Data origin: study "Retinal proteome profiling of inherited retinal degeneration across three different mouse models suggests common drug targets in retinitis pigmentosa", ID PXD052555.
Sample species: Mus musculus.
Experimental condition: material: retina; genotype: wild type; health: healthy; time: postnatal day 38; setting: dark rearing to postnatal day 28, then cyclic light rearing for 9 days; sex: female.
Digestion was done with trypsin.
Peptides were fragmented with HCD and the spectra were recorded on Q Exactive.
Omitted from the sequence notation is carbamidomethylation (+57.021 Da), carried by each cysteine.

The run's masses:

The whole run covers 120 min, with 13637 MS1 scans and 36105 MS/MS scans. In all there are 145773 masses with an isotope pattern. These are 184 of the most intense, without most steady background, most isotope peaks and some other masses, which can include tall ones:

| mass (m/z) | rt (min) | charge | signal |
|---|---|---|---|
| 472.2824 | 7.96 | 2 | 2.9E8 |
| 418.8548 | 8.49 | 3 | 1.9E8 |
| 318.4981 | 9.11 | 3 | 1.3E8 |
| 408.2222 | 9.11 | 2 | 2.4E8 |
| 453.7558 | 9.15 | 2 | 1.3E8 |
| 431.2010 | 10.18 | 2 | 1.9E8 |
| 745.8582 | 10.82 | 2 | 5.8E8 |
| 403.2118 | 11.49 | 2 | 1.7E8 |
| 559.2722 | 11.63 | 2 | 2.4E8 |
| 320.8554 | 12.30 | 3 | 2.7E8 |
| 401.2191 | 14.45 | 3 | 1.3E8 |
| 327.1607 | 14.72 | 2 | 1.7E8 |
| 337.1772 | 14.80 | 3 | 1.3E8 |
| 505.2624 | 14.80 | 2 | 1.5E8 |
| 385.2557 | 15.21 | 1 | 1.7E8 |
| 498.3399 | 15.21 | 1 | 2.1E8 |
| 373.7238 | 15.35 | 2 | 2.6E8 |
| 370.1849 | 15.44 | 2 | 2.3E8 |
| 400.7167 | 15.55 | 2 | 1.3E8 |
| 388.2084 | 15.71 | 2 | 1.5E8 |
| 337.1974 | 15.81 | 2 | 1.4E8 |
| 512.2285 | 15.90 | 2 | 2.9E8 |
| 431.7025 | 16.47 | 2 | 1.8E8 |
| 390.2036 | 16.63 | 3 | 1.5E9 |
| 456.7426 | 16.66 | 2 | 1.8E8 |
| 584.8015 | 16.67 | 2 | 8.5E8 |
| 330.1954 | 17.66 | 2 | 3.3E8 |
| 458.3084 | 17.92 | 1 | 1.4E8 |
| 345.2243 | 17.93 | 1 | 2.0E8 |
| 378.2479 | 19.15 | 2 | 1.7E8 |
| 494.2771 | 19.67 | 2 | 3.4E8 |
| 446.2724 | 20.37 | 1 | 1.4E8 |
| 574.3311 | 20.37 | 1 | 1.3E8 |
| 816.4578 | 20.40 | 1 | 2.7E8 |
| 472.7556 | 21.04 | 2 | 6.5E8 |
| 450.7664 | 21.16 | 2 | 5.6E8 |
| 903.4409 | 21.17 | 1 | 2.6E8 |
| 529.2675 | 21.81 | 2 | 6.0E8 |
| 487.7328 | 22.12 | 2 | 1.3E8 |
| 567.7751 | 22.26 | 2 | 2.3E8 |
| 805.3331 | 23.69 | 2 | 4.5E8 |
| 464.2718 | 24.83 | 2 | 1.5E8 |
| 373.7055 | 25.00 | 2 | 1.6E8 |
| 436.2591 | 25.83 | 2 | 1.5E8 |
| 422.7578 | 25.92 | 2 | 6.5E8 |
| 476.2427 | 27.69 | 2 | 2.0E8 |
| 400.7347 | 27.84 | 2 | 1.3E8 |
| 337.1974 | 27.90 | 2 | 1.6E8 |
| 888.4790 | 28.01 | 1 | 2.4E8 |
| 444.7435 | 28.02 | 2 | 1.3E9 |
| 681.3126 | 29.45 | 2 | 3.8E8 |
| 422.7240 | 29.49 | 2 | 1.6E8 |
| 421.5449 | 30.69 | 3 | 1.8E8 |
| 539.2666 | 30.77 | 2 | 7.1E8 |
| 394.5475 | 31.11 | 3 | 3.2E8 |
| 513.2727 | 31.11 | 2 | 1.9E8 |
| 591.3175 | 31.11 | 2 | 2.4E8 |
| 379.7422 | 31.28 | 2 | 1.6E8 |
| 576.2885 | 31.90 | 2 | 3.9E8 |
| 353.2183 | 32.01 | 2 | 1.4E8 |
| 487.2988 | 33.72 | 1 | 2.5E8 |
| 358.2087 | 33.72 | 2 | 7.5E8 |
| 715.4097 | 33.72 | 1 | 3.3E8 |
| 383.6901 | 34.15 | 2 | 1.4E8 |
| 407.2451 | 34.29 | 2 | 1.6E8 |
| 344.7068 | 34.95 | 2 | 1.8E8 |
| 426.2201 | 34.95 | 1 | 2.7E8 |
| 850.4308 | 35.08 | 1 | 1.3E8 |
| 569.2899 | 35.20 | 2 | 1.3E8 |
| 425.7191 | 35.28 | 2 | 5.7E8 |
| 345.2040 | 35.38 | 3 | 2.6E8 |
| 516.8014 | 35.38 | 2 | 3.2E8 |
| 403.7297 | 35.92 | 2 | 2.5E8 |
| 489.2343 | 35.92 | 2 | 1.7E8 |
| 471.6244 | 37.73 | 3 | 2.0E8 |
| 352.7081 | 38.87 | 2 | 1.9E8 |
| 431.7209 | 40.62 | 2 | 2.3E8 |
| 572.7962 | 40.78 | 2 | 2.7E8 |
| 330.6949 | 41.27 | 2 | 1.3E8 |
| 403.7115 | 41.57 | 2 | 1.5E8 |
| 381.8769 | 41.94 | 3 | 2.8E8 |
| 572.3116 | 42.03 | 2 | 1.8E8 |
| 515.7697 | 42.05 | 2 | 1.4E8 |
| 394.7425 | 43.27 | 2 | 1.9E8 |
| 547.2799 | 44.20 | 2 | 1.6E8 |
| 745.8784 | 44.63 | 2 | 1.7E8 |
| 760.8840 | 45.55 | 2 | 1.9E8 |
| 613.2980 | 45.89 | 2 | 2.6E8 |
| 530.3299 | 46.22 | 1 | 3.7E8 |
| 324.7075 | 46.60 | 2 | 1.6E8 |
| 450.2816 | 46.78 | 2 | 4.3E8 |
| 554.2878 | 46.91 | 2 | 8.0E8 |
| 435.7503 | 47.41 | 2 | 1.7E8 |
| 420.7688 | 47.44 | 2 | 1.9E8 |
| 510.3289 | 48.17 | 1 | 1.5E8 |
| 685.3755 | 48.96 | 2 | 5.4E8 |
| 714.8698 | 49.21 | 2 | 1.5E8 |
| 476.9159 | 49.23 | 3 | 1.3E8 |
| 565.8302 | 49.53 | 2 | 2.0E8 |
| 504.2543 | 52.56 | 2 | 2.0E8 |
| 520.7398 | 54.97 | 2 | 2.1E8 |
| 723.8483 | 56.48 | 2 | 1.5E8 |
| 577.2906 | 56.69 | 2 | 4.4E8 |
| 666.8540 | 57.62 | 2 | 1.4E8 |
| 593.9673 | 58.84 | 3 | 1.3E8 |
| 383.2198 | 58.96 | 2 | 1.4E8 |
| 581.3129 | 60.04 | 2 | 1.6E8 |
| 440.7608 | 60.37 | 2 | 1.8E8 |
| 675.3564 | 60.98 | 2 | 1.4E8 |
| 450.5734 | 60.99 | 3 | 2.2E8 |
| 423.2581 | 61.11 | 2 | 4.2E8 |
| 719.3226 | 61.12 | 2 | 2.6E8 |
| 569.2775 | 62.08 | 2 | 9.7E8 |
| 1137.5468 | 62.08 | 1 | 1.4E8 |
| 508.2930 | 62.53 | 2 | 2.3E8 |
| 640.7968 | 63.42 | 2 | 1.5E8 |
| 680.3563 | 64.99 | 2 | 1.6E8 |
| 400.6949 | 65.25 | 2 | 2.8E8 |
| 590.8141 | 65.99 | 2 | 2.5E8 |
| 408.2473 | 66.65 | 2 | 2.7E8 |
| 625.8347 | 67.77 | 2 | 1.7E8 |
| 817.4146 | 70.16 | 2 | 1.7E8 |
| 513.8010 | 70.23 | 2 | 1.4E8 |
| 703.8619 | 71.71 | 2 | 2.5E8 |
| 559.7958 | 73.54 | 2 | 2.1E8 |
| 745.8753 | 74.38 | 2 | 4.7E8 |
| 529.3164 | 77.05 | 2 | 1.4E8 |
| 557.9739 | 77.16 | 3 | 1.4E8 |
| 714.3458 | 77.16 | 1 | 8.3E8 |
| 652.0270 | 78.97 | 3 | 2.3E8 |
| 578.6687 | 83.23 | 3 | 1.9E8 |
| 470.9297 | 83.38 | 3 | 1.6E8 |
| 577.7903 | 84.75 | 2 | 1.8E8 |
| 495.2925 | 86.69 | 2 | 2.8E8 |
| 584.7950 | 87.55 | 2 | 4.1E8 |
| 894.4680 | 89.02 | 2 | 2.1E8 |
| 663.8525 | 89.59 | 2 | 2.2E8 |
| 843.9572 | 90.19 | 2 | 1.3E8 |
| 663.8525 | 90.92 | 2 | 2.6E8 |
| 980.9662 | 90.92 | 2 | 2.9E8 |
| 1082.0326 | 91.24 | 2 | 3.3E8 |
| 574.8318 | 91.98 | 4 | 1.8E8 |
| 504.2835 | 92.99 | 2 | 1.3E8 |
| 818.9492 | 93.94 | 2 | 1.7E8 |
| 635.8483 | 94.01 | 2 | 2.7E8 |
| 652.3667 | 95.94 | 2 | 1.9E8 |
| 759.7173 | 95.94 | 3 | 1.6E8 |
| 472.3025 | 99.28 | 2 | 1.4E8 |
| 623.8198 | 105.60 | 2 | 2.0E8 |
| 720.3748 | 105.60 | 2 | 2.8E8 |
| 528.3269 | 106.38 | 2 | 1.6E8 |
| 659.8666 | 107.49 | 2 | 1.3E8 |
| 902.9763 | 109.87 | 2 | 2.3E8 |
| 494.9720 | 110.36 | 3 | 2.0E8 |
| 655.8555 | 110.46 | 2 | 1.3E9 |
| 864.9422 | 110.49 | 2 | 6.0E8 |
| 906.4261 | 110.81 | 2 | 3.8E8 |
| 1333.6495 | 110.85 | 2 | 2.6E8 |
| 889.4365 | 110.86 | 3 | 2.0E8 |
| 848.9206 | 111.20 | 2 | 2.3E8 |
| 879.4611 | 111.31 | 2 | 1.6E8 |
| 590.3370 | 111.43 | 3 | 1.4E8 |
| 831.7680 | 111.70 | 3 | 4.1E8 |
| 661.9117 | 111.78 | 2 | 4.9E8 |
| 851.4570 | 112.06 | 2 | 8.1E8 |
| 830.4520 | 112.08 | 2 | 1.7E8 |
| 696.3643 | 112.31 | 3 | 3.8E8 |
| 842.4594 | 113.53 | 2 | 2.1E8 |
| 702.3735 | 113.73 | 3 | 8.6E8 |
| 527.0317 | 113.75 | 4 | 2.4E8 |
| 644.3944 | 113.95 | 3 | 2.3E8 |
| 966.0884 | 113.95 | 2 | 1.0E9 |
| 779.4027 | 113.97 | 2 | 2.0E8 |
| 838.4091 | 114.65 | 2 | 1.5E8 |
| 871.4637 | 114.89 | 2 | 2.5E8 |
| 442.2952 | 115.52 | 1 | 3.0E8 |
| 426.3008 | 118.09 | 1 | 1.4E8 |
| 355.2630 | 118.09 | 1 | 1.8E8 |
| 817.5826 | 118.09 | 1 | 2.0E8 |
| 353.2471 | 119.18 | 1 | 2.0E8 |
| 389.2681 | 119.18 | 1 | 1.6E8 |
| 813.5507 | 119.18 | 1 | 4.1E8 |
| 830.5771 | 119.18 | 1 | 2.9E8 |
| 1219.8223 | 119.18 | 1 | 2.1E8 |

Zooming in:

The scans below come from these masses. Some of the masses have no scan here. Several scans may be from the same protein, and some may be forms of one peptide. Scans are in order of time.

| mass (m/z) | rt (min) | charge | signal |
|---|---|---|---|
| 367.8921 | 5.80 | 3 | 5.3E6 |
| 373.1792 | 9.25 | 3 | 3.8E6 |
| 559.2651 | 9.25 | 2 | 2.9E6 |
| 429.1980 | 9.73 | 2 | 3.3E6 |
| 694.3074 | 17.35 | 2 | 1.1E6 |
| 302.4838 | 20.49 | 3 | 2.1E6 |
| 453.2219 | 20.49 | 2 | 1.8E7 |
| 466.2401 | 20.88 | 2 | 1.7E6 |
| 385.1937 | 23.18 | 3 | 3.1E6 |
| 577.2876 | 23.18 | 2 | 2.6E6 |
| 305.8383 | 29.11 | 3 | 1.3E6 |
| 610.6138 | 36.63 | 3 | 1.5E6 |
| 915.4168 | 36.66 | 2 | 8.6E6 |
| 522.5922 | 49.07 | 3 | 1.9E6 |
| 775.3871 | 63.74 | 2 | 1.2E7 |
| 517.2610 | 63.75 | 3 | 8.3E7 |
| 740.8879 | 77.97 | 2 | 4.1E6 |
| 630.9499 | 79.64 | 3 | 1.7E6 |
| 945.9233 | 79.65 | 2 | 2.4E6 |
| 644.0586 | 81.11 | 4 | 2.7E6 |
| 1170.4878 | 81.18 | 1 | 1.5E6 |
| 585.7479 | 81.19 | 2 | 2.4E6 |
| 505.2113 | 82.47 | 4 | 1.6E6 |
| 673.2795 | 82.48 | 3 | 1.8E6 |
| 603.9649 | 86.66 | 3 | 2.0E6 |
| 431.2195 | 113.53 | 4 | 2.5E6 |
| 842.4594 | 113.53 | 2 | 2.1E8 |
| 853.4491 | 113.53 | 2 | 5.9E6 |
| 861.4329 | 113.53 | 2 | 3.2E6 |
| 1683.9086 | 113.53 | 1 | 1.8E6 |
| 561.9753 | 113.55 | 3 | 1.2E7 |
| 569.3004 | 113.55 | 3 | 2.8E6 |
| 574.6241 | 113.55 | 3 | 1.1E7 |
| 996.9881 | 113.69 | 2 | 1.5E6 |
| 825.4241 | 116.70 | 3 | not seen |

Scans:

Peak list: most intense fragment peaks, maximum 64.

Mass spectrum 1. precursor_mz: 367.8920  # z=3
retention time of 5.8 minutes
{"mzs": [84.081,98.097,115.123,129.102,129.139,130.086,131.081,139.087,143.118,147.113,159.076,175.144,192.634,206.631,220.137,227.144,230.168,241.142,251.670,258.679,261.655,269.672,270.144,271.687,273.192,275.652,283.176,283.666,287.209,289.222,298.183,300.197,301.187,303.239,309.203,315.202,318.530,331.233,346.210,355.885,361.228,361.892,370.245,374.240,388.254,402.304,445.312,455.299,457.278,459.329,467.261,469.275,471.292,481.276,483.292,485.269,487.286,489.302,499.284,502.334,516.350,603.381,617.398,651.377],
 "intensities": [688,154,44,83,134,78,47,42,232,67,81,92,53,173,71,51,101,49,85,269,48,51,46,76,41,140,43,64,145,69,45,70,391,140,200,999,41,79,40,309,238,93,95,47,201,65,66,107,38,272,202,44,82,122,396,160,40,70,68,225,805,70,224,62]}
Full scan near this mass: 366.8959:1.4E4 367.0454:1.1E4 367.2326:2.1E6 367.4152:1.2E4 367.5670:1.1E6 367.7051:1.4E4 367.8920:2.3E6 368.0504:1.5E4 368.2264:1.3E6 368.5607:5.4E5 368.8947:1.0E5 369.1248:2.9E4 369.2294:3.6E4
Ion assignments: no assignments
Proposed peptides: unidentified

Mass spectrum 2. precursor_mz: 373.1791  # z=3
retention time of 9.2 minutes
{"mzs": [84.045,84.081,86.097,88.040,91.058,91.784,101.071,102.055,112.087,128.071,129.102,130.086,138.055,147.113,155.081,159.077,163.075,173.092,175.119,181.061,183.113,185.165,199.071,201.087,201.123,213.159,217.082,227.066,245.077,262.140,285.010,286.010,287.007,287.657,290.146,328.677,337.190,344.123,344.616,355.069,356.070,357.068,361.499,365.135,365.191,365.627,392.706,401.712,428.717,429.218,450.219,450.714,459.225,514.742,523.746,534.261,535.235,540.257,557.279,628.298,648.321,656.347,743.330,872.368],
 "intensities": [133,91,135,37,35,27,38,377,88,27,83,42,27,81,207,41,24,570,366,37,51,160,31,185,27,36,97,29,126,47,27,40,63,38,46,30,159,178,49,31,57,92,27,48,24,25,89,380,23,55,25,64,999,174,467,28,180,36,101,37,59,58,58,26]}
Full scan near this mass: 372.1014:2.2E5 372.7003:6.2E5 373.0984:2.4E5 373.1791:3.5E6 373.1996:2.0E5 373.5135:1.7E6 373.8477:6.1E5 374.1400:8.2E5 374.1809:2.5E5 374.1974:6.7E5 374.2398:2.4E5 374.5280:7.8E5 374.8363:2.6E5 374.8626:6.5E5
Ion assignments: 84.045 -> imm(E-18), 88.040 -> imm(D), 101.071 -> imm(Q), 102.055 -> imm(E), 112.087 -> imm(R-17), 173.092 -> a2, 175.119 -> y1, 201.087 -> b2, 217.082 -> internal ED-28, 227.066 -> internal ED-18, 245.077 -> internal ED, 287.657 -> y4^2, 290.146 -> y2, 328.677 -> y5-17^2, 337.190 -> y5^2, 392.706 -> y6-18^2, 401.712 -> y6^2, 429.218 -> y3-17, 450.219 -> y7-18^2, 450.714 -> y7-17^2, 459.225 -> y7^2, 514.742 -> y8-18^2, 523.746 -> y8^2, 557.279 -> y4-17, 656.347 -> y5-17
Proposed peptides:
#1 AEDEVQRDR	0.99
From: Heat shock 70 kDa protein 1A (Hspa1a, Q61696) (or a close relative)

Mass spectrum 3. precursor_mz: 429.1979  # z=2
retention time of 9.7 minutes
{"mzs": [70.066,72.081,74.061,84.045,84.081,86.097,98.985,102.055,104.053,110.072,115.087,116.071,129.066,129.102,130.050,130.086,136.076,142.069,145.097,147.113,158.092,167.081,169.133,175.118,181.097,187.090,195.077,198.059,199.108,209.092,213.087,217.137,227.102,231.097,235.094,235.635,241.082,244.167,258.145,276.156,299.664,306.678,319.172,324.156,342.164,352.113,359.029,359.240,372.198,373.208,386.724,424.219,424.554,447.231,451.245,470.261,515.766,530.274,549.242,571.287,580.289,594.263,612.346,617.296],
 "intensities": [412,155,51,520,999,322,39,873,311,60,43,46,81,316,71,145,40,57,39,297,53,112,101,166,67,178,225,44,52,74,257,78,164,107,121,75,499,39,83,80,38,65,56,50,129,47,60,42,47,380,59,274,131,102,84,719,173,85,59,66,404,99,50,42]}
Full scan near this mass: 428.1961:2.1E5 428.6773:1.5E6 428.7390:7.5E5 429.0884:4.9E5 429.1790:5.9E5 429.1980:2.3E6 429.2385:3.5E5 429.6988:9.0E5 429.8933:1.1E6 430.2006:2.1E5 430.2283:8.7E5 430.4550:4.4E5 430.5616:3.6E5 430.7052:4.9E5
Ion assignments: 70.066 -> imm(P), 84.045 -> imm(E-18), 84.081 -> imm(K-17), 102.055 -> a1, 129.102 -> y1-18, 130.086 -> y1-17, 147.113 -> y1, 231.097 -> a2, 235.635 -> y4^2, 241.082 -> b2-18, 258.145 -> y2-18, 276.156 -> y2, 324.156 -> internal EPP, 373.208 -> y3, 470.261 -> y4
Proposed peptides:
#1 EEEPPEK	0.95
From: SAP domain-containing ribonucleoprotein (Sarnp, Q9D1J3)

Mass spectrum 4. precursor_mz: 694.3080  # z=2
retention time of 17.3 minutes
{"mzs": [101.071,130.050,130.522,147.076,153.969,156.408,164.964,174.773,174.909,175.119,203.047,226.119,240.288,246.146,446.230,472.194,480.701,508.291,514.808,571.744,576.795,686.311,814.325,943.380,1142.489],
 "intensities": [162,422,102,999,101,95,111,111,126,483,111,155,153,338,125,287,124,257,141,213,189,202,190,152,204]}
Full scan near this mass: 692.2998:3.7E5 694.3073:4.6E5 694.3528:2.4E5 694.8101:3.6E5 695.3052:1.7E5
Ion assignments: 101.071 -> imm(Q), 130.050 -> y1-17, 147.076 -> y1, 226.119 -> b2, 246.146 -> y2, 814.325 -> b9, 943.380 -> b10, 1142.489 -> b12
Proposed peptides:
#1 PQDSGGSANEQAVQ	0.90
From: Elongin-B (Elob, P62869)

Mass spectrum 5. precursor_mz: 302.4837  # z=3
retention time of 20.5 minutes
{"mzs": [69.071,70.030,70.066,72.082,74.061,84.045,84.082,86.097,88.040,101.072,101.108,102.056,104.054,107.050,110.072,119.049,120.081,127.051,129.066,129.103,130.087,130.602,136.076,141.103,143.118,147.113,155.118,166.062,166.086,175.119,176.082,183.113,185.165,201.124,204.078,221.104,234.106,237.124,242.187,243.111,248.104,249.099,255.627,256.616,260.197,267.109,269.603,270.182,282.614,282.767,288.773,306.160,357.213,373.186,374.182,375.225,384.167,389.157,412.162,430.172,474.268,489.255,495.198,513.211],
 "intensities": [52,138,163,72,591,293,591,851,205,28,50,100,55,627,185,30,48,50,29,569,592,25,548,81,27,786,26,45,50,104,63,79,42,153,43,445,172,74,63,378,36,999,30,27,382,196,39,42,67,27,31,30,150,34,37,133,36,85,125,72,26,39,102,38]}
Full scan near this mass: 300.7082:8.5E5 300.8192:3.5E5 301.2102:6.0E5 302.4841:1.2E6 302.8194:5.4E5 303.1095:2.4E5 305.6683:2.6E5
Ion assignments: 74.061 -> y1^2, 84.045 -> imm(E-18), 84.082 -> imm(K-17), 86.097 -> imm(L/I), 88.040 -> imm(D), 101.108 -> imm(K), 102.056 -> a1, 110.072 -> imm(H), 129.103 -> y1-18, 130.087 -> y1-17, 130.602 -> y2^2, 136.076 -> imm(Y), 147.113 -> y1, 242.187 -> y2-18, 249.099 -> b2-18, 260.197 -> y2, 267.109 -> b2, 357.213 -> y3-18, 375.225 -> y3, 412.162 -> b3-18, 430.172 -> b3, 513.211 -> b4-18
Proposed peptides:
#1 EHYTDLK	0.99
From: Nucleoside diphosphate kinase A (Nme1, P15532)

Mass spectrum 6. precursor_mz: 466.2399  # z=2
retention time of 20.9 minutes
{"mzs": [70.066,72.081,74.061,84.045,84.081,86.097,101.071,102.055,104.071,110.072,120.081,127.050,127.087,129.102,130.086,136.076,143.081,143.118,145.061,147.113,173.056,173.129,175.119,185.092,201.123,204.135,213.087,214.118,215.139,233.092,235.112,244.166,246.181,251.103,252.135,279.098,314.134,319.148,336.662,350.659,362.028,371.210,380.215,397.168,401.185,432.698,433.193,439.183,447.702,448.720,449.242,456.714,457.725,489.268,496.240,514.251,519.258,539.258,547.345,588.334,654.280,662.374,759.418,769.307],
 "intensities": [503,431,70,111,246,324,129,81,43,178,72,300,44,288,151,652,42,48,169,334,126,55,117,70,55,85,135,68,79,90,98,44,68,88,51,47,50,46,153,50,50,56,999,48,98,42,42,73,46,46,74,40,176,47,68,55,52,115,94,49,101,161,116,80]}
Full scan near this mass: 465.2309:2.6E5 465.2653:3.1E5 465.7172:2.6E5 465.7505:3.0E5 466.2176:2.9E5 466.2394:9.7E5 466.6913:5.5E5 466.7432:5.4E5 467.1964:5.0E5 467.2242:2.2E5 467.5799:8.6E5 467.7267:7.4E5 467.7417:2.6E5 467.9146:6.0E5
Ion assignments: 70.066 -> imm(P), 72.081 -> imm(V), 74.061 -> imm(T), 84.081 -> imm(K-17), 129.102 -> y1-18, 130.086 -> y1-17, 145.061 -> a2, 147.113 -> y1, 173.056 -> b2, 173.129 -> internal TV-28, 185.092 -> internal DP-28, 201.123 -> internal TV, 213.087 -> internal DP, 215.139 -> y4-17^2, 246.181 -> y2, 314.134 -> internal PDT, 371.210 -> y7-18^2, 380.215 -> y7^2, 457.725 -> prec-17^2, 514.251 -> internal PDTTV, 547.345 -> y5, 662.374 -> y6, 759.418 -> y7
Proposed peptides:
#1 GDPDTTVVK	0.99
From: DNA topoisomerase 2-beta (Top2b, Q64511)

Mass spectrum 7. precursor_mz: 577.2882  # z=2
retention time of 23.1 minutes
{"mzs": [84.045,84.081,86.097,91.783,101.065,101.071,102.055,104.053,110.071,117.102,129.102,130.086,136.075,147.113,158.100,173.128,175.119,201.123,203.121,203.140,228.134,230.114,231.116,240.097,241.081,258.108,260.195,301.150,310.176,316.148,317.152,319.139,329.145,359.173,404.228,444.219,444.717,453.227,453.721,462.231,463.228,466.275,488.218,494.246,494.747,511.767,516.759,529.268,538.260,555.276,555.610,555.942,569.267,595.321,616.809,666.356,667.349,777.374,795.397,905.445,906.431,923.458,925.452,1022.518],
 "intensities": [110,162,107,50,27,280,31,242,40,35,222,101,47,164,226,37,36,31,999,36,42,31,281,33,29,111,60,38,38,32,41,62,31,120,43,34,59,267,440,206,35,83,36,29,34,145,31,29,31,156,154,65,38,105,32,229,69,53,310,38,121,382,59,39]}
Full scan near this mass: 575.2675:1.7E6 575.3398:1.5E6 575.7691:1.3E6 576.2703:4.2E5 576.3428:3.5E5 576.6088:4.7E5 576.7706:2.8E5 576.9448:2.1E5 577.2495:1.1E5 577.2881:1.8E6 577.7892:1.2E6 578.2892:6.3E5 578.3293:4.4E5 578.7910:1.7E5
Ion assignments: 84.045 -> imm(E-18), 84.081 -> imm(K-17), 101.071 -> imm(Q), 102.055 -> imm(E), 104.053 -> imm(M), 129.102 -> y1-18, 130.086 -> y1-17, 136.075 -> imm(Y), 147.113 -> y1, 203.121 -> a2, 228.134 -> internal VQ, 230.114 -> internal QE-28, 231.116 -> b2, 240.097 -> internal QE-18, 258.108 -> internal QE, 310.176 -> y2, 329.145 -> internal QEA, 359.173 -> b3, 453.227 -> y7-18^2, 453.721 -> y7-17^2, 462.231 -> y7^2, 466.275 -> y3, 488.218 -> b4, 511.767 -> y8^2, 595.321 -> y4, 666.356 -> y5, 795.397 -> y6, 905.445 -> y7-18, 906.431 -> y7-17, 923.458 -> y7, 1022.518 -> y8
Proposed peptides:
#1 MVQEAERYK	0.99
From: Heat shock 70 kDa protein 1A (Hspa1a, Q61696) (or a close relative)

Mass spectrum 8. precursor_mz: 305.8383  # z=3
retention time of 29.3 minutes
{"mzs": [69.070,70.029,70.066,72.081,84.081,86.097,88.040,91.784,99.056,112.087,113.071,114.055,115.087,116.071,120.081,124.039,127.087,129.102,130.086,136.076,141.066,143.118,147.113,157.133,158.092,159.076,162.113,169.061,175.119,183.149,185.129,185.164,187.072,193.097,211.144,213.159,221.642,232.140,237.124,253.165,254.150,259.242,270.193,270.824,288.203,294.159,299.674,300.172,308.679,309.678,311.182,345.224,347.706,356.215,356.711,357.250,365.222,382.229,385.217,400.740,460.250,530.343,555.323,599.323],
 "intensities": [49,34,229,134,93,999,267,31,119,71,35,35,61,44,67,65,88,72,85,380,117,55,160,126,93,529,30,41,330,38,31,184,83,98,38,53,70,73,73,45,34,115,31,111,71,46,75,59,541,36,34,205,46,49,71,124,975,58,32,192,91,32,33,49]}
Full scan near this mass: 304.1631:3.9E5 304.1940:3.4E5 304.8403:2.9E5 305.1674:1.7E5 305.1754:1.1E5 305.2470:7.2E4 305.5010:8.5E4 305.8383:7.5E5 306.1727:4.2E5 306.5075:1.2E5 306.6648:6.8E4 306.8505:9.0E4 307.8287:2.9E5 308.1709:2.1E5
Ion assignments: 86.097 -> imm(L/I), 88.040 -> a1, 112.087 -> imm(R-17), 157.133 -> internal AI-28, 158.092 -> y1-17, 159.076 -> a2, 169.061 -> b2-18, 175.119 -> y1, 185.129 -> internal AI, 187.072 -> b2, 270.193 -> y2-18, 288.203 -> y2, 299.674 -> y5-18^2, 308.679 -> y5^2, 345.224 -> y3, 356.215 -> y6-18^2, 356.711 -> y6-17^2, 365.222 -> y6^2, 385.217 -> internal IRD, 400.740 -> y7^2, 460.250 -> y4, 599.323 -> y5-17
Proposed peptides:
#1 DAIRDGLR	0.70
#2 DALRDGLR	0.30
From: T-complex protein 1 subunit zeta (Cct6a, P80317) (or a close relative)

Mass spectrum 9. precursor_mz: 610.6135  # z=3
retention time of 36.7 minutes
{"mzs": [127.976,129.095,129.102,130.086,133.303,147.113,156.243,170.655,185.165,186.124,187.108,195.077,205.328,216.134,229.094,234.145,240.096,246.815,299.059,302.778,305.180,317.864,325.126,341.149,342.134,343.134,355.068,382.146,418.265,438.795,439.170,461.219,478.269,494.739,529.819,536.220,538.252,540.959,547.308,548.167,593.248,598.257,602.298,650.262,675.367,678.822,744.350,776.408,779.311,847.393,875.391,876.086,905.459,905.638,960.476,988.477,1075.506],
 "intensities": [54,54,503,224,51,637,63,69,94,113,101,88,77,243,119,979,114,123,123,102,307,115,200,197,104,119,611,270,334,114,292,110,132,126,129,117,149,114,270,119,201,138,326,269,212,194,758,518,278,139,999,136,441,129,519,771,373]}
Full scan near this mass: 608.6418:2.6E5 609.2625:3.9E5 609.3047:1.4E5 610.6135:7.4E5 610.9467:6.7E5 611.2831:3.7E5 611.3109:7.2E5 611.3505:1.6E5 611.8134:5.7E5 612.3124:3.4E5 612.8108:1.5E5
Ion assignments: 129.102 -> y1-18, 130.086 -> y1-17, 147.113 -> y1, 216.134 -> y2-18, 229.094 -> b4, 234.145 -> y2, 305.180 -> y3, 325.126 -> b6-18, 343.134 -> b6, 382.146 -> b7-18, 418.265 -> y4, 439.170 -> b8-18, 536.220 -> b9-18, 547.308 -> y5, 593.248 -> b10-18, 650.262 -> b11-18, 675.367 -> y6, 678.822 -> y13-17^2, 744.350 -> y15^2, 776.408 -> y7, 779.311 -> b12-18, 905.459 -> y8
Proposed peptides:
#1 GGGGGGGGPGGEQETQELASK	0.99
From: Transcriptional regulator protein Pur-beta (Purb, O35295)

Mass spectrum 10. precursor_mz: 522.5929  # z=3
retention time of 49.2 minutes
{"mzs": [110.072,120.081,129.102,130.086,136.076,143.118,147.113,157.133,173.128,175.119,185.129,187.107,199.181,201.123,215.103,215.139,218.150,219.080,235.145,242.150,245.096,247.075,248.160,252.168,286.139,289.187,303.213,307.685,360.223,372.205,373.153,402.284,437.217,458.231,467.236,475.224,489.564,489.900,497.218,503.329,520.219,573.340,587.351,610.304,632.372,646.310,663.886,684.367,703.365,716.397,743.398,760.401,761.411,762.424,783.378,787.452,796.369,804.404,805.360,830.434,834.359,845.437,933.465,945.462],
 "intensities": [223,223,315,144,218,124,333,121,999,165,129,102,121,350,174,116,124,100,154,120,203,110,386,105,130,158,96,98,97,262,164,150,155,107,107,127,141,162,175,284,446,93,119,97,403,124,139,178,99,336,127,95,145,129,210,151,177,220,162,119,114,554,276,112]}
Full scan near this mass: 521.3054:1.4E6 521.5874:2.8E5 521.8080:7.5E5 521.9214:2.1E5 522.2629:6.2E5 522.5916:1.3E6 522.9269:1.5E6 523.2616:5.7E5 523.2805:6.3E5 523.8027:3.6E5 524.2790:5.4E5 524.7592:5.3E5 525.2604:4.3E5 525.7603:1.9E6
Ion assignments: 120.081 -> imm(F), 129.102 -> y1-18, 130.086 -> y1-17, 147.113 -> y1, 245.096 -> b2, 252.168 -> y4^2, 286.139 -> internal LGD, 303.213 -> y2, 307.685 -> y5-18^2, 372.205 -> y6-18^2, 373.153 -> b3, 402.284 -> y3, 458.231 -> y8-18^2, 467.236 -> y8^2, 503.329 -> y4, 520.219 -> b4, 632.372 -> y5, 743.398 -> y6-18, 761.411 -> y6, 805.360 -> b7, 933.465 -> y8
Proposed peptides:
#1 PM(+15.99)QFLGDEETVRK	0.75
#2 P(+15.99)MQFLGDEETVRK	0.20
From: Phosphoglycerate mutase 1 (Pgam1, Q9DBJ1)

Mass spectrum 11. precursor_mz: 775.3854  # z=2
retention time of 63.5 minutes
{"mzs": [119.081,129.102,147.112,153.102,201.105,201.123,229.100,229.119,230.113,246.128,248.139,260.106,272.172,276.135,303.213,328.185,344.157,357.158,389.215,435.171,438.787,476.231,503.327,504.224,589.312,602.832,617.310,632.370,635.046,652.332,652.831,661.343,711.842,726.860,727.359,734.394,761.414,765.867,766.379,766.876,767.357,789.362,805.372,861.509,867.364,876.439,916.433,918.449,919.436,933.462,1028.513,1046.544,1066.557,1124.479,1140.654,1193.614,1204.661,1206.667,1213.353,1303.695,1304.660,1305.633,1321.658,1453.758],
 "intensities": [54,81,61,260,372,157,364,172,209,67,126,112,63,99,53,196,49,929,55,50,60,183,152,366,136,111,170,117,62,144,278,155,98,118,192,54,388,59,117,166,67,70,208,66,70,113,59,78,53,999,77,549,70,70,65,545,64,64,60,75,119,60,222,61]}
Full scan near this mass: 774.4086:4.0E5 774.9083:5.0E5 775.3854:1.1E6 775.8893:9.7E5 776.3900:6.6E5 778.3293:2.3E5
Ion assignments: 129.102 -> y1-18, 147.112 -> y1, 201.105 -> a2, 201.123 -> internal TV, 229.100 -> b2, 248.139 -> internal QF-28, 260.106 -> internal MQ, 276.135 -> internal QF, 303.213 -> y2, 357.158 -> b3, 389.215 -> internal QFL, 476.231 -> a4, 503.327 -> y4, 504.224 -> b4, 589.312 -> a5, 617.310 -> b5, 632.370 -> y5, 652.332 -> y11-18^2, 652.831 -> y11-17^2, 661.343 -> y11^2, 726.860 -> y12^2, 727.359 -> y12^2 iso1, 761.414 -> y6, 766.379 -> prec-18^2, 766.876 -> prec-17^2, 789.362 -> b7, 876.439 -> y7, 916.433 -> y8-17, 933.462 -> y8, 1046.544 -> y9, 1193.614 -> y10
Proposed peptides:
#1 PMQFLGDEETVRK	0.99
From: Phosphoglycerate mutase 1 (Pgam1, Q9DBJ1)

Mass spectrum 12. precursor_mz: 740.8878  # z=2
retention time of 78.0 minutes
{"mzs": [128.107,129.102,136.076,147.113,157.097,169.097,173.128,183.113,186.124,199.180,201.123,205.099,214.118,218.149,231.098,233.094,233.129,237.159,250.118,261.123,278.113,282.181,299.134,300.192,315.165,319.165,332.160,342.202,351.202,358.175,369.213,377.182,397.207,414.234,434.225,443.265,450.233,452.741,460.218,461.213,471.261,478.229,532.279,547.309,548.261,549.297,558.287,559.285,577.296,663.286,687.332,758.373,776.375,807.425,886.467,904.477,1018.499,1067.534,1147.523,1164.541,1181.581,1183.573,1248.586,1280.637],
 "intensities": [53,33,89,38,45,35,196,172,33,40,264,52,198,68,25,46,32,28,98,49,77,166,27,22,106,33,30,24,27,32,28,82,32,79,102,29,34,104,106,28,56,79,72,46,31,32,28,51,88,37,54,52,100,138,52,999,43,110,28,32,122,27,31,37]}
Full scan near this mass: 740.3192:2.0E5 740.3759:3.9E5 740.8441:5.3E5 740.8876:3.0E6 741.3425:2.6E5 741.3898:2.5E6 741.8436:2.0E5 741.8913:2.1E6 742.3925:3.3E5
Ion assignments: 129.102 -> y1-18, 136.076 -> imm(Y), 147.113 -> y1, 173.128 -> a2, 183.113 -> b2-18, 186.124 -> internal VN-28, 201.123 -> b2, 214.118 -> internal VN, 218.149 -> y2, 233.129 -> internal YP-28, 250.118 -> internal NY-28, 261.123 -> internal YP, 278.113 -> internal NY, 282.181 -> b3-18, 300.192 -> b3, 315.165 -> internal TVN, 358.175 -> internal YPP, 377.182 -> internal VNY, 397.207 -> b4-17, 414.234 -> b4, 434.225 -> y4, 452.741 -> y8^2, 471.261 -> internal PPYI, 478.229 -> internal TVNY, 547.309 -> y5, 558.287 -> internal PPYIS, 559.285 -> b5-18, 577.296 -> b5, 687.332 -> internal PPYISE, 807.425 -> y7, 886.467 -> y8-18, 904.477 -> y8, 1067.534 -> y9, 1181.581 -> y10
Proposed peptides:
#1 VTVNYPPYISEAK	0.99
From: Neurotrimin (Ntm, Q99PJ0)

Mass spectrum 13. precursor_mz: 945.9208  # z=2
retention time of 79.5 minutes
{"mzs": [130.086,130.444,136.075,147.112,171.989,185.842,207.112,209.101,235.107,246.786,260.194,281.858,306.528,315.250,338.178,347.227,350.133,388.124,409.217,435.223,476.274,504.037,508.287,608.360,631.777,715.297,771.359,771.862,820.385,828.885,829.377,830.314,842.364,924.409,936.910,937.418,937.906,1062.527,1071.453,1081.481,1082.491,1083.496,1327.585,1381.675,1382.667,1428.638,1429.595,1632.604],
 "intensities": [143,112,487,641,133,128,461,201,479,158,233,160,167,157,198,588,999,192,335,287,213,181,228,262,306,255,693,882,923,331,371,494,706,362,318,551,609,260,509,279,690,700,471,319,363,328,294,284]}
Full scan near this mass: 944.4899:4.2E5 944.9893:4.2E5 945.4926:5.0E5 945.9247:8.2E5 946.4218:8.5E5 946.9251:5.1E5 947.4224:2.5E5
Ion assignments: 130.086 -> y1-17, 136.075 -> imm(Y), 147.112 -> y1, 207.112 -> a2, 235.107 -> b2, 260.194 -> y2, 347.227 -> y3, 350.133 -> b3, 476.274 -> y4, 715.297 -> b6, 771.359 -> y13^2, 771.862 -> y13^2 iso1, 820.385 -> y7, 828.885 -> y14^2, 830.314 -> b7, 936.910 -> prec-18^2, 937.418 -> prec-17^2, 1071.453 -> b9, 1327.585 -> y11, 1428.638 -> y12
Proposed peptides:
#1 YADLTEDQLPSCESLK with a sodium ion in place of a proton (+21.982 Da) (unlocalised)	0.90
From: Phosphoglycerate mutase 1 (Pgam1, Q9DBJ1)

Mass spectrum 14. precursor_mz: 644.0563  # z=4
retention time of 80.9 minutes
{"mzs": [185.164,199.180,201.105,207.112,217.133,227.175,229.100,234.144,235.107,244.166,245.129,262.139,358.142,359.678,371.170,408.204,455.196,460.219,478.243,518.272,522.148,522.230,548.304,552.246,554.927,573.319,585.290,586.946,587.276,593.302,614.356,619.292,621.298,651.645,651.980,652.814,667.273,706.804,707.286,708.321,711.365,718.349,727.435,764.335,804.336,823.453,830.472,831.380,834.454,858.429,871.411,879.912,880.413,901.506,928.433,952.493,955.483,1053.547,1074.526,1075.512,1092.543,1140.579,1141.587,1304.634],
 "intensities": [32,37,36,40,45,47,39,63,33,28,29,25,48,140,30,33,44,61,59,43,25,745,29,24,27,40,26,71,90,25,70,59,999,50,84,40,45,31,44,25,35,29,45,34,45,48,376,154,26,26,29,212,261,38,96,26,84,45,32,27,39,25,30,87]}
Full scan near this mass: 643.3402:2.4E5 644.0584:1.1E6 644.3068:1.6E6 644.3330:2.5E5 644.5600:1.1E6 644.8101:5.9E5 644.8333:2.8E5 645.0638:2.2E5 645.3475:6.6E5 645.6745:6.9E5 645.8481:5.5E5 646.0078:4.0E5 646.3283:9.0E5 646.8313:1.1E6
Ion assignments: 201.105 -> internal PM-28, 217.133 -> internal PF-28, 229.100 -> internal PM, 234.144 -> y2, 245.129 -> internal PF, 358.142 -> internal PME, 359.678 -> b6^2, 408.204 -> b7^2, 455.196 -> internal PPME, 478.243 -> y8^2, 522.230 -> b4, 548.304 -> y5, 552.246 -> internal PPPME, 586.946 -> y15^3, 587.276 -> y15^3 iso1, 593.302 -> a5, 619.292 -> y16^3, 621.298 -> b5, 651.645 -> y17^3, 651.980 -> y17^3 iso1, 652.814 -> y11^2, 667.273 -> internal PPMEPD, 711.365 -> y6, 718.349 -> b6, 831.380 -> y14^2, 858.429 -> y7, 879.912 -> y15^2, 880.413 -> y15^2 iso1, 928.433 -> y16^2, 955.483 -> y8, 1074.526 -> y9-18, 1075.512 -> y9-17, 1092.543 -> y9, 1304.634 -> y11
Proposed peptides:
#1 RSYDVPPPPMEPDHPFYSNISK	0.99
From: Phosphoglycerate mutase 1 (Pgam1, Q9DBJ1)

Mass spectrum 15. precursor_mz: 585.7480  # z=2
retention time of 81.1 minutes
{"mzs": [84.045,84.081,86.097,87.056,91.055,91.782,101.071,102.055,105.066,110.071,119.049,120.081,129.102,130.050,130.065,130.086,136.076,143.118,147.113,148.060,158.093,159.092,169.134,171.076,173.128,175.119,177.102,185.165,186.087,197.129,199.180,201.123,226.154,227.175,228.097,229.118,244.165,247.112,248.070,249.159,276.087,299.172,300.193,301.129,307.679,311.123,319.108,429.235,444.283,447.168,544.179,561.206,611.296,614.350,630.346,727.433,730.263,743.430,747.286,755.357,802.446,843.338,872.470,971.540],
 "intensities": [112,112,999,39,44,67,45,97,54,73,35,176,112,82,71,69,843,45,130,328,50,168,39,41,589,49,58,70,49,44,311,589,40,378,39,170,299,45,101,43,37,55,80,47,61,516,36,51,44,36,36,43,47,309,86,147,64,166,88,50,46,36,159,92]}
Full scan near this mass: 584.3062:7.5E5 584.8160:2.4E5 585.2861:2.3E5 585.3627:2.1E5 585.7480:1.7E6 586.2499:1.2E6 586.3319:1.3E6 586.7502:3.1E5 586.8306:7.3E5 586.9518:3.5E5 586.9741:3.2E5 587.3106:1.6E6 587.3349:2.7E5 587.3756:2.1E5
Ion assignments: 84.045 -> imm(E-18), 86.097 -> imm(L/I), 87.056 -> imm(N), 101.071 -> imm(Q), 102.055 -> imm(E), 130.050 -> y1-18, 136.076 -> imm(Y), 148.060 -> y1, 159.092 -> imm(W), 248.070 -> b2, 311.123 -> y2, 319.108 -> b3, 447.168 -> b4, 544.179 -> b5-17, 561.206 -> b5, 730.263 -> b6-17, 747.286 -> b6, 843.338 -> b7-17
Proposed peptides:
#1 SCAQNWIYE	0.99
From: Nucleoside diphosphate kinase A (Nme1, P15532)
Probable second peptide in the scan: SLVEIADTVPK, charge 2, m/z 586.33; its peaks: 147.113 -> y1, 201.123 -> b2, 244.165 -> y2, 300.193 -> b3, 429.235 -> b4, 444.283 -> y4, 630.346 -> y6, 743.430 -> y7, 872.470 -> y8, 971.540 -> y9

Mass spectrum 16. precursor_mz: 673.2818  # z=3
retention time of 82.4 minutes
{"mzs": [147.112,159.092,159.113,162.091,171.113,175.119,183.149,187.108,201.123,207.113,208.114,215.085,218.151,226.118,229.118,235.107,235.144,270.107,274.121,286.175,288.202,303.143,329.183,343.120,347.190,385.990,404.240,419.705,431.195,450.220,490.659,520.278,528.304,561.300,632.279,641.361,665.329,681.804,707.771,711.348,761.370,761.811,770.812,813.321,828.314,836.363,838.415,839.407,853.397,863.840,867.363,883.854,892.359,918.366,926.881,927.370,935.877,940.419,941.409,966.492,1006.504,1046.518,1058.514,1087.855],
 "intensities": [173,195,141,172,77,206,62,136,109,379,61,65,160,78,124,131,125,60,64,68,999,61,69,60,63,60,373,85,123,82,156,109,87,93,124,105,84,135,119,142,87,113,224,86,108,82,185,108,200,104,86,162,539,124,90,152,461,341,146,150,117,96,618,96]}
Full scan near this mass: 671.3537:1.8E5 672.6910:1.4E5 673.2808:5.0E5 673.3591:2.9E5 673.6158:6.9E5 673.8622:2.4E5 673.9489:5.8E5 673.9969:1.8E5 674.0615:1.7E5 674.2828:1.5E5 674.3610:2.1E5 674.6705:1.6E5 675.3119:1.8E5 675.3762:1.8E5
Ion assignments: 147.112 -> y1, 159.092 -> imm(W), 201.123 -> y2-17, 207.113 -> a2, 218.151 -> y2, 226.118 -> internal PAG, 235.107 -> b2, 274.121 -> b3-18, 329.183 -> y3-18, 347.190 -> y3, 419.705 -> y8^2, 761.811 -> y14-18^2, 770.812 -> y14^2, 838.415 -> y8, 883.854 -> y16-17^2, 892.359 -> y16^2, 926.881 -> y17-18^2, 927.370 -> b17-18^2, 935.877 -> y17^2
Proposed peptides:
#1 FSGWYDADLSPAGHEEAK + a potassium ion in place of a proton (+37.956 Da) (site open)	0.40
#2 another sequence or form	0.60
From: Phosphoglycerate mutase 1 (Pgam1, Q9DBJ1), if the peptide is right

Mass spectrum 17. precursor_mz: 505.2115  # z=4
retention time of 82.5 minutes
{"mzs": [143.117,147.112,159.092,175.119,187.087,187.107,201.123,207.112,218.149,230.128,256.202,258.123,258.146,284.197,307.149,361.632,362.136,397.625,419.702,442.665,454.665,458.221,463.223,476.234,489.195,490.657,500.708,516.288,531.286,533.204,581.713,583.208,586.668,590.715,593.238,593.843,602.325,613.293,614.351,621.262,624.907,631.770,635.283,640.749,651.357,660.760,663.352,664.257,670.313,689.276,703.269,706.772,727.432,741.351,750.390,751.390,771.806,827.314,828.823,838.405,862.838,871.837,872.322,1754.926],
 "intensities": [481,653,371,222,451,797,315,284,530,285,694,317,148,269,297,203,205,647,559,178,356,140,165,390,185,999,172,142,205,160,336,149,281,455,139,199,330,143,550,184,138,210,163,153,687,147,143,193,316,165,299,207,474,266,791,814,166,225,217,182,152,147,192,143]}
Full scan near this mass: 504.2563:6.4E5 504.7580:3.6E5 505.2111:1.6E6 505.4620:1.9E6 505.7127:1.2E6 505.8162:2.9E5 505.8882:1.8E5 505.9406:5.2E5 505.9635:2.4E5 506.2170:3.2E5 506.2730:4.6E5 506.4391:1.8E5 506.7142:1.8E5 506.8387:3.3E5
Ion assignments: 147.112 -> y1, 159.092 -> imm(W), 201.123 -> y2-17, 207.112 -> a2, 218.149 -> y2, 307.149 -> y5^2, 419.702 -> y8^2, 458.221 -> y4-18, 463.223 -> y9^2, 476.234 -> y4, 500.708 -> prec-18^4, 613.293 -> y5, 621.262 -> internal PAGHEE, 631.770 -> y12^2, 670.313 -> y6, 689.276 -> y13^2, 741.351 -> y7, 771.806 -> b14^2, 827.314 -> b15-18^2, 838.405 -> y8
Proposed peptides:
#1 FSGWYDADLSPAGHEEAK plus a calcium ion in place of two protons (+37.947 Da), site not determined	0.90
From: Phosphoglycerate mutase 1 (Pgam1, Q9DBJ1)

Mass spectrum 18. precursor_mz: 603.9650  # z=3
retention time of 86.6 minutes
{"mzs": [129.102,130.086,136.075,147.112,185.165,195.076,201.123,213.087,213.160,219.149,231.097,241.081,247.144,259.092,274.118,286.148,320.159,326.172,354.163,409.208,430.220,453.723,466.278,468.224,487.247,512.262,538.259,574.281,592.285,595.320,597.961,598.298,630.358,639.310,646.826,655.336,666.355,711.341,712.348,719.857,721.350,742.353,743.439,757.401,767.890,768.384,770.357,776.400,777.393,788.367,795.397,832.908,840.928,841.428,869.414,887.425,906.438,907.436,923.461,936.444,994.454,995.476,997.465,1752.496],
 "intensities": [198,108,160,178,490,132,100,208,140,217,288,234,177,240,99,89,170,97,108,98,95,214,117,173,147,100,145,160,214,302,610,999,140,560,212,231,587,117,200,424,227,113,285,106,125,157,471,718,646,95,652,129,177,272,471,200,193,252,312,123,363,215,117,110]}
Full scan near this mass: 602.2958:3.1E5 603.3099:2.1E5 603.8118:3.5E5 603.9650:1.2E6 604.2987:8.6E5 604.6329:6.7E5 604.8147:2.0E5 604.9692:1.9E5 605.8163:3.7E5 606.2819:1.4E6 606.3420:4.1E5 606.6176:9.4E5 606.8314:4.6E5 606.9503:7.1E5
Relative to scan 7, this peptide measures about 656.31 Da heavier. The peaks in common include scan 7's y1, y3, y4, y5, y6 and y7. Shifted by that mass: that scan's b2 to 887.425 (b7 here).
Ion assignments: 129.102 -> y1-18, 130.086 -> y1-17, 136.075 -> imm(Y), 147.112 -> y1, 231.097 -> a2, 241.081 -> b2-18, 259.092 -> b2, 320.159 -> b5-18^2, 354.163 -> b3-18, 453.723 -> y7-17^2, 466.278 -> y3, 595.320 -> y4, 597.961 -> prec-18^3, 598.298 -> prec-18^3 iso1, 639.310 -> b5-18, 646.826 -> y10-17^2, 655.336 -> y10^2, 666.355 -> y5, 711.341 -> y11-17^2, 719.857 -> y11^2, 742.353 -> b12-17^2, 767.890 -> y12-17^2, 770.357 -> b6-18, 776.400 -> y12^2, 777.393 -> y6-18, 788.367 -> b6, 795.397 -> y6, 840.928 -> y13^2, 841.428 -> y13^2 iso1, 869.414 -> b7-18, 887.425 -> b7, 906.438 -> y7-17, 923.461 -> y7, 997.465 -> b8-18
Proposed peptides:
#1 EEIERMVQEAERYK	0.99
From: Heat shock 70 kDa protein 1A (Hspa1a, Q61696) (or a close relative)

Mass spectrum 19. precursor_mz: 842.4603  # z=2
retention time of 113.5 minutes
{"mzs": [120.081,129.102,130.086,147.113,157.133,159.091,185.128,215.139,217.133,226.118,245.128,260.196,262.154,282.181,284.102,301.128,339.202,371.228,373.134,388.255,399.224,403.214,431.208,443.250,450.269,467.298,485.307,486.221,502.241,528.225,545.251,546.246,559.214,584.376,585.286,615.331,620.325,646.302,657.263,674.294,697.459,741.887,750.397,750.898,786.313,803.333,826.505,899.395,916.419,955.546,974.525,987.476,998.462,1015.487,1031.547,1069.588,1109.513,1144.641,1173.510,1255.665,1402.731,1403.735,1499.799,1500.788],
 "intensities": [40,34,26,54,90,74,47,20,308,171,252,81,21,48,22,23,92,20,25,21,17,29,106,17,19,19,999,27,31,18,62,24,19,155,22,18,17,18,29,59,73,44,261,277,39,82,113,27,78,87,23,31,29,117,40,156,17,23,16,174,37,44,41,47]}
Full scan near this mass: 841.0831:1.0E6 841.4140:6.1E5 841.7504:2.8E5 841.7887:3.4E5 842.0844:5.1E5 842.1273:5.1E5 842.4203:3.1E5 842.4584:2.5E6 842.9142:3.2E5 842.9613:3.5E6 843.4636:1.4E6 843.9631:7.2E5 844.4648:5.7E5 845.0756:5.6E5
Ion assignments: 120.081 -> imm(F), 129.102 -> y1-18, 130.086 -> y1-17, 147.113 -> y1, 157.133 -> a2, 159.091 -> imm(W), 185.128 -> b2, 217.133 -> internal PF-28, 226.118 -> internal PQ, 245.128 -> internal PF, 260.196 -> y2, 282.181 -> b3, 301.128 -> internal WN, 339.202 -> internal PQI, 371.228 -> y3-17, 373.134 -> internal NEE, 388.255 -> y3, 431.208 -> internal PFW, 467.298 -> y4-18, 485.307 -> y4, 486.221 -> internal NEEI, 545.251 -> internal PFWN, 559.214 -> internal WNEE, 584.376 -> y5, 615.331 -> b5, 674.294 -> internal PFWNE, 697.459 -> y6, 741.887 -> y12-17^2, 750.397 -> y12^2, 750.898 -> y12^2 iso1, 803.333 -> internal PFWNEE, 826.505 -> y7, 955.546 -> y8, 1069.588 -> y9, 1255.665 -> y10, 1402.731 -> y11, 1403.735 -> y11 iso1, 1499.799 -> y12
Proposed peptides:
#1 ALPFWNEEIVPQIK	0.99
From: Phosphoglycerate mutase 1 (Pgam1, Q9DBJ1)

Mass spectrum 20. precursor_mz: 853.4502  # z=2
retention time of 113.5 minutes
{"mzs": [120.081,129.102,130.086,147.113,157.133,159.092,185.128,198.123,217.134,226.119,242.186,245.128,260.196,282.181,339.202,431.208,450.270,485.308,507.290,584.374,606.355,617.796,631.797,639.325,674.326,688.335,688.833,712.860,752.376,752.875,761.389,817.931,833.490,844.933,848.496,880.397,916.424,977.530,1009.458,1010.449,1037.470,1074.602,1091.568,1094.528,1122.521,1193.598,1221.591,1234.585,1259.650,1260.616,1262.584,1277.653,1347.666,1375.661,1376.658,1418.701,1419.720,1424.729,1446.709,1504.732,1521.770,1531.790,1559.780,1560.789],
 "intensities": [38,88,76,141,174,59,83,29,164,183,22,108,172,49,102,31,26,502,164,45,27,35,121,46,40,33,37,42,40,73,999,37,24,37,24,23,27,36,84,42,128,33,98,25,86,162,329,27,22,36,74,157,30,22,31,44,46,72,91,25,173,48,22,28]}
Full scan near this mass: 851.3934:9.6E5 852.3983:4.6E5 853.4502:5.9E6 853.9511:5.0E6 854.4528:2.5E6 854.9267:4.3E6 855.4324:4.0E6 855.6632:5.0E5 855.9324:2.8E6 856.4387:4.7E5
Compared with scan 19, this peptide measures about 21.98 Da heavier. Shared peaks include scan 19's b2, b3, y1, y2, y4 and y5. Moved by the same mass: scan 19's y7 to 848.496, y8 to 977.530, y9 to 1091.568, y10 to 1277.653, y11 to 1424.729.
Ion assignments: 120.081 -> imm(F), 129.102 -> y1-18, 130.086 -> y1-17, 147.113 -> y1, 157.133 -> a2, 159.092 -> imm(W), 185.128 -> b2, 198.123 -> internal PQ-28, 217.134 -> internal PF-28, 226.119 -> internal PQ, 242.186 -> y2-18, 245.128 -> internal PF, 260.196 -> y2, 282.181 -> b3, 339.202 -> internal PQI, 431.208 -> internal PFW, 485.308 -> y4, 584.374 -> y5, 639.325 -> y10^2, 712.860 -> y11^2, 752.376 -> y12-18^2, 752.875 -> y12-17^2, 761.389 -> y12^2, 817.931 -> y13^2, 844.933 -> prec-17^2, 848.496 -> y7, 977.530 -> y8, 1091.568 -> y9, 1094.528 -> a9, 1122.521 -> b9, 1193.598 -> a10, 1221.591 -> b10, 1259.650 -> y10-18, 1260.616 -> y10-17, 1277.653 -> y10, 1418.701 -> a12, 1424.729 -> y11, 1446.709 -> b12, 1504.732 -> y12-17, 1521.770 -> y12, 1531.790 -> a13, 1559.780 -> b13, 1560.789 -> b13 iso1
Proposed peptides:
#1 ALPFWNEEIVPQIK with a sodium ion in place of a proton (+21.982 Da); the site is not settled	0.90
From: Phosphoglycerate mutase 1 (Pgam1, Q9DBJ1)

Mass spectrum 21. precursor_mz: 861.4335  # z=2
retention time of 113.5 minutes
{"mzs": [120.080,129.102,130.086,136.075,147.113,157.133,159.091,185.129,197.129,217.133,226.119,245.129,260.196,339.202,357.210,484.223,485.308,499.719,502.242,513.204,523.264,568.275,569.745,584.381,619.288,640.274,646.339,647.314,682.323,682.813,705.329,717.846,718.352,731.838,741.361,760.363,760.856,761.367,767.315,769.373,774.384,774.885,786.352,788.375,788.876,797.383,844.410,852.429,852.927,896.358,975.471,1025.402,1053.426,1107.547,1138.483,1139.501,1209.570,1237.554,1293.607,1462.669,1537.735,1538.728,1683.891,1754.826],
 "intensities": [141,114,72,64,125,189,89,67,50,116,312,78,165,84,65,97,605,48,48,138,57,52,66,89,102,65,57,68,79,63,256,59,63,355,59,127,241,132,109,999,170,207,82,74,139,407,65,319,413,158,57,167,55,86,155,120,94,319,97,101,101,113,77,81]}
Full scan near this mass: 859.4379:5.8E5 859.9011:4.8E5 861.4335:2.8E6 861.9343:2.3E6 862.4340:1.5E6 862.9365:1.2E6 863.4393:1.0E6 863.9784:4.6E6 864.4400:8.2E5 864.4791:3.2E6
Against scan 19, this peptide measures about 37.95 Da heavier. The peaks in common include that scan's b2, y1, y2, y4 and y5. Shifted by that mass, divided by the ion's charge: that scan's y9 to 1107.547, y10 to 1293.607, y12 to 1537.735, y12^2 to 769.373.
Ion assignments: 120.080 -> imm(F), 129.102 -> y1-18, 130.086 -> y1-17, 147.113 -> y1, 157.133 -> a2, 159.091 -> imm(W), 185.129 -> b2, 197.129 -> internal VP, 217.133 -> internal PF-28, 226.119 -> internal PQ, 245.129 -> internal PF, 260.196 -> y2, 339.202 -> internal PQI, 485.308 -> y4, 584.381 -> y5, 647.314 -> y10^2, 760.363 -> y12-18^2, 760.856 -> y12-17^2, 769.373 -> y12^2, 852.429 -> prec-18^2, 852.927 -> prec-17^2, 896.358 -> b7, 975.471 -> y8-18, 1025.402 -> b8, 1107.547 -> y9, 1138.483 -> b9, 1237.554 -> b10, 1293.607 -> y10, 1462.669 -> b12, 1537.735 -> y12, 1538.728 -> y12 iso1
Proposed peptides:
#1 ALPFWNEEIVPQIK with a calcium ion in place of two protons (+37.947 Da); the site is not settled	0.90
From: Phosphoglycerate mutase 1 (Pgam1, Q9DBJ1)

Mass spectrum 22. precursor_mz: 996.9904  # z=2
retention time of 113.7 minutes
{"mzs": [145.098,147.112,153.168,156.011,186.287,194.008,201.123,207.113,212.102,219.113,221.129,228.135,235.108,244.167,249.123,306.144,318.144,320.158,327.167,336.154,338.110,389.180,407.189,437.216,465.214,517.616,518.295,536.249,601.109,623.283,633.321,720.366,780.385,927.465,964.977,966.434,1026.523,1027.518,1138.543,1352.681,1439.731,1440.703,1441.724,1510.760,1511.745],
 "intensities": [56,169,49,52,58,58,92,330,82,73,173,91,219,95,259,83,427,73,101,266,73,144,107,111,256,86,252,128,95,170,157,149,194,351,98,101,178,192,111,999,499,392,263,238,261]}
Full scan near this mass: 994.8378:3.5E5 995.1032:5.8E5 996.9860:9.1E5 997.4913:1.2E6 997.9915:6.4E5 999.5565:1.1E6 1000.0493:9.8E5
Ion assignments: 147.112 -> y1, 207.113 -> a2, 219.113 -> internal FA, 221.129 -> internal FT-28, 228.135 -> internal QV, 235.108 -> b2, 249.123 -> internal FT, 306.144 -> internal FAS, 318.144 -> b3-18, 320.158 -> internal TFA, 327.167 -> internal PTQ, 336.154 -> b3, 465.214 -> b4-18, 518.295 -> y5, 536.249 -> b5-18, 623.283 -> b6-18, 633.321 -> y6, 720.366 -> y13^2, 780.385 -> y7, 927.465 -> y8, 1026.523 -> y9, 1027.518 -> y9 iso1, 1352.681 -> y12, 1439.731 -> y13, 1510.760 -> y14
Proposed peptides:
#1 SFTFASPTQVFFDSANVK	0.99
From: ATP synthase F(1) complex subunit delta, mitochondrial (Atp5f1d, Q9D3D9)

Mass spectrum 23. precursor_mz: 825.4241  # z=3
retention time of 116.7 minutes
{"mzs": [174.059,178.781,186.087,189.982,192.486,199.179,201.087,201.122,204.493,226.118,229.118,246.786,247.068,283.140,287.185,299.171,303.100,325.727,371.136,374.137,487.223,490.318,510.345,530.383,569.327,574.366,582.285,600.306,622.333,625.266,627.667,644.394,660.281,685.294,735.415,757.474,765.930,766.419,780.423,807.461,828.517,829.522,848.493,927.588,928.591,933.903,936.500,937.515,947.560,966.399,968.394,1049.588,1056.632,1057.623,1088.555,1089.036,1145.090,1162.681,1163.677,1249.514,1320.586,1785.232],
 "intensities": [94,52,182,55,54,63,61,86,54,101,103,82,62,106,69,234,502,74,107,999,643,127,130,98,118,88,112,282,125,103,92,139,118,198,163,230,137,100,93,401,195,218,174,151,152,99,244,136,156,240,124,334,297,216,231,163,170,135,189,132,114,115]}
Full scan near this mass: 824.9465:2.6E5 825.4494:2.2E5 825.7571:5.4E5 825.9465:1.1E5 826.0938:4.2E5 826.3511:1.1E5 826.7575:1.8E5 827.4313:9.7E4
Ion assignments: 186.087 -> b2, 226.118 -> internal PGA, 283.140 -> internal PGAG, 287.185 -> y5^2, 299.171 -> b3, 644.394 -> y6, 757.474 -> y7, 828.517 -> y8, 927.588 -> y9, 928.591 -> y9 iso1, 966.399 -> b9, 1056.632 -> y10, 1088.555 -> y22^2, 1145.090 -> y23^2
Proposed peptides:
#1 NAIDDGCVVPGAGAVEVALAEALIK, carrying a sodium ion in place of a proton (+21.982 Da) at an undetermined site	0.40
#2 another sequence or form	0.60
From: T-complex protein 1 subunit zeta (Cct6a, P80317), if the peptide is right

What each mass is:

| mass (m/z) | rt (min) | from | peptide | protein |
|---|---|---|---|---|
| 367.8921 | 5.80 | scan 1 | unknown | - |
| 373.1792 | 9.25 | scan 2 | AEDEVQRDR | Hspa1a (or a close relative) |
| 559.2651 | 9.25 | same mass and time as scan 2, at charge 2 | AEDEVQRDR | Hspa1a (or a close relative) |
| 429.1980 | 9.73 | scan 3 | EEEPPEK | Sarnp |
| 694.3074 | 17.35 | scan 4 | PQDSGGSANEQAVQ | Elob |
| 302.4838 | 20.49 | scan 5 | EHYTDLK | Nme1 |
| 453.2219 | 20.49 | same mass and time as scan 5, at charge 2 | EHYTDLK | Nme1 |
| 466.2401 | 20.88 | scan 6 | GDPDTTVVK | Top2b |
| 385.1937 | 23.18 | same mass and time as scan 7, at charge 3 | MVQEAERYK | Hspa1a (or a close relative) |
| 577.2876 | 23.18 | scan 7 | MVQEAERYK | Hspa1a (or a close relative) |
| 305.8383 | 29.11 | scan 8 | DAIRDGLR (I or L uncertain) | Cct6a (or a close relative) |
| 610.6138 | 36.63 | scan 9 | GGGGGGGGPGGEQETQELASK | Purb |
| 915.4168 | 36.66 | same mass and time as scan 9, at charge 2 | GGGGGGGGPGGEQETQELASK | Purb |
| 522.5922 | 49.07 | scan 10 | PM(+15.99)QFLGDEETVRK (site uncertain) | Pgam1 |
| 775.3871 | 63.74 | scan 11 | PMQFLGDEETVRK | Pgam1 |
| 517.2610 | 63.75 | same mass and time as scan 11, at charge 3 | PMQFLGDEETVRK | Pgam1 |
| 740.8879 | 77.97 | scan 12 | VTVNYPPYISEAK | Ntm |
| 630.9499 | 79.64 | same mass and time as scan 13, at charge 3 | YADLTEDQLPSCESLK with a sodium ion in place of a proton (+21.982 Da); the site is not settled | Pgam1 |
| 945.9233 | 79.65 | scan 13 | YADLTEDQLPSCESLK with a sodium ion in place of a proton (+21.982 Da); the site is not settled | Pgam1 |
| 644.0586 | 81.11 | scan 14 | RSYDVPPPPMEPDHPFYSNISK | Pgam1 |
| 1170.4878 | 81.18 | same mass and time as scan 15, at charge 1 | SCAQNWIYE | Nme1 |
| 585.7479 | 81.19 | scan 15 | SCAQNWIYE | Nme1 |
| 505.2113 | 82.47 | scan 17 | FSGWYDADLSPAGHEEAK plus a calcium ion in place of two protons (+37.947 Da), site not determined | Pgam1 |
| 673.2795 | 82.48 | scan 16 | FSGWYDADLSPAGHEEAK with a potassium ion in place of a proton (+37.956 Da); the site is not settled (only a guess) | Pgam1, if the peptide is right |
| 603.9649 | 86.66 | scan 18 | EEIERMVQEAERYK | Hspa1a (or a close relative) |
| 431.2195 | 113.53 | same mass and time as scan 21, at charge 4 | ALPFWNEEIVPQIK with a calcium ion in place of two protons (+37.947 Da) (unlocalised) | Pgam1 |
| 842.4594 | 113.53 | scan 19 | ALPFWNEEIVPQIK | Pgam1 |
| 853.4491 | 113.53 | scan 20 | ALPFWNEEIVPQIK with a sodium ion in place of a proton (+21.982 Da) (unlocalised) | Pgam1 |
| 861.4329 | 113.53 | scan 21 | ALPFWNEEIVPQIK plus a calcium ion in place of two protons (+37.947 Da), site not determined | Pgam1 |
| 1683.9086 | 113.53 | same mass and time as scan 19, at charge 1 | ALPFWNEEIVPQIK | Pgam1 |
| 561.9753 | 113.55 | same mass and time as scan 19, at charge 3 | ALPFWNEEIVPQIK | Pgam1 |
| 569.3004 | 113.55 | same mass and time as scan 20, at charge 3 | ALPFWNEEIVPQIK, carrying a sodium ion in place of a proton (+21.982 Da) at an undetermined site | Pgam1 |
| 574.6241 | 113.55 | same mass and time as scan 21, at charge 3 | ALPFWNEEIVPQIK with a calcium ion in place of two protons (+37.947 Da); the site is not settled | Pgam1 |
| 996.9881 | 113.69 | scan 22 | SFTFASPTQVFFDSANVK | Atp5f1d |
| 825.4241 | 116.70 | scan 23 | NAIDDGCVVPGAGAVEVALAEALIK plus a sodium ion in place of a proton (+21.982 Da), site not determined (only a guess) | Cct6a, if the peptide is right |

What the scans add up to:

- Scans 2, 7 and 18: 3 peptides of Heat shock 70 kDa protein 1A (Hspa1a, Q61696). These scans cover residues 513-535 of its 641 residues. Each could also come from a close relative.
- Scans 5 and 15: 2 peptides of Nucleoside diphosphate kinase A (Nme1, P15532). These scans cover residues 50-56 and 144-152 of its 152 residues.
- Scans 10, 11, 13, 14, 17, 19, 20 and 21: 5 peptides of Phosphoglycerate mutase 1 (Pgam1, Q9DBJ1). These scans cover residues 22-39, 117-138, 142-157, 163-176 and 229-241 of its 254 residues. Scan 16 may belong here too.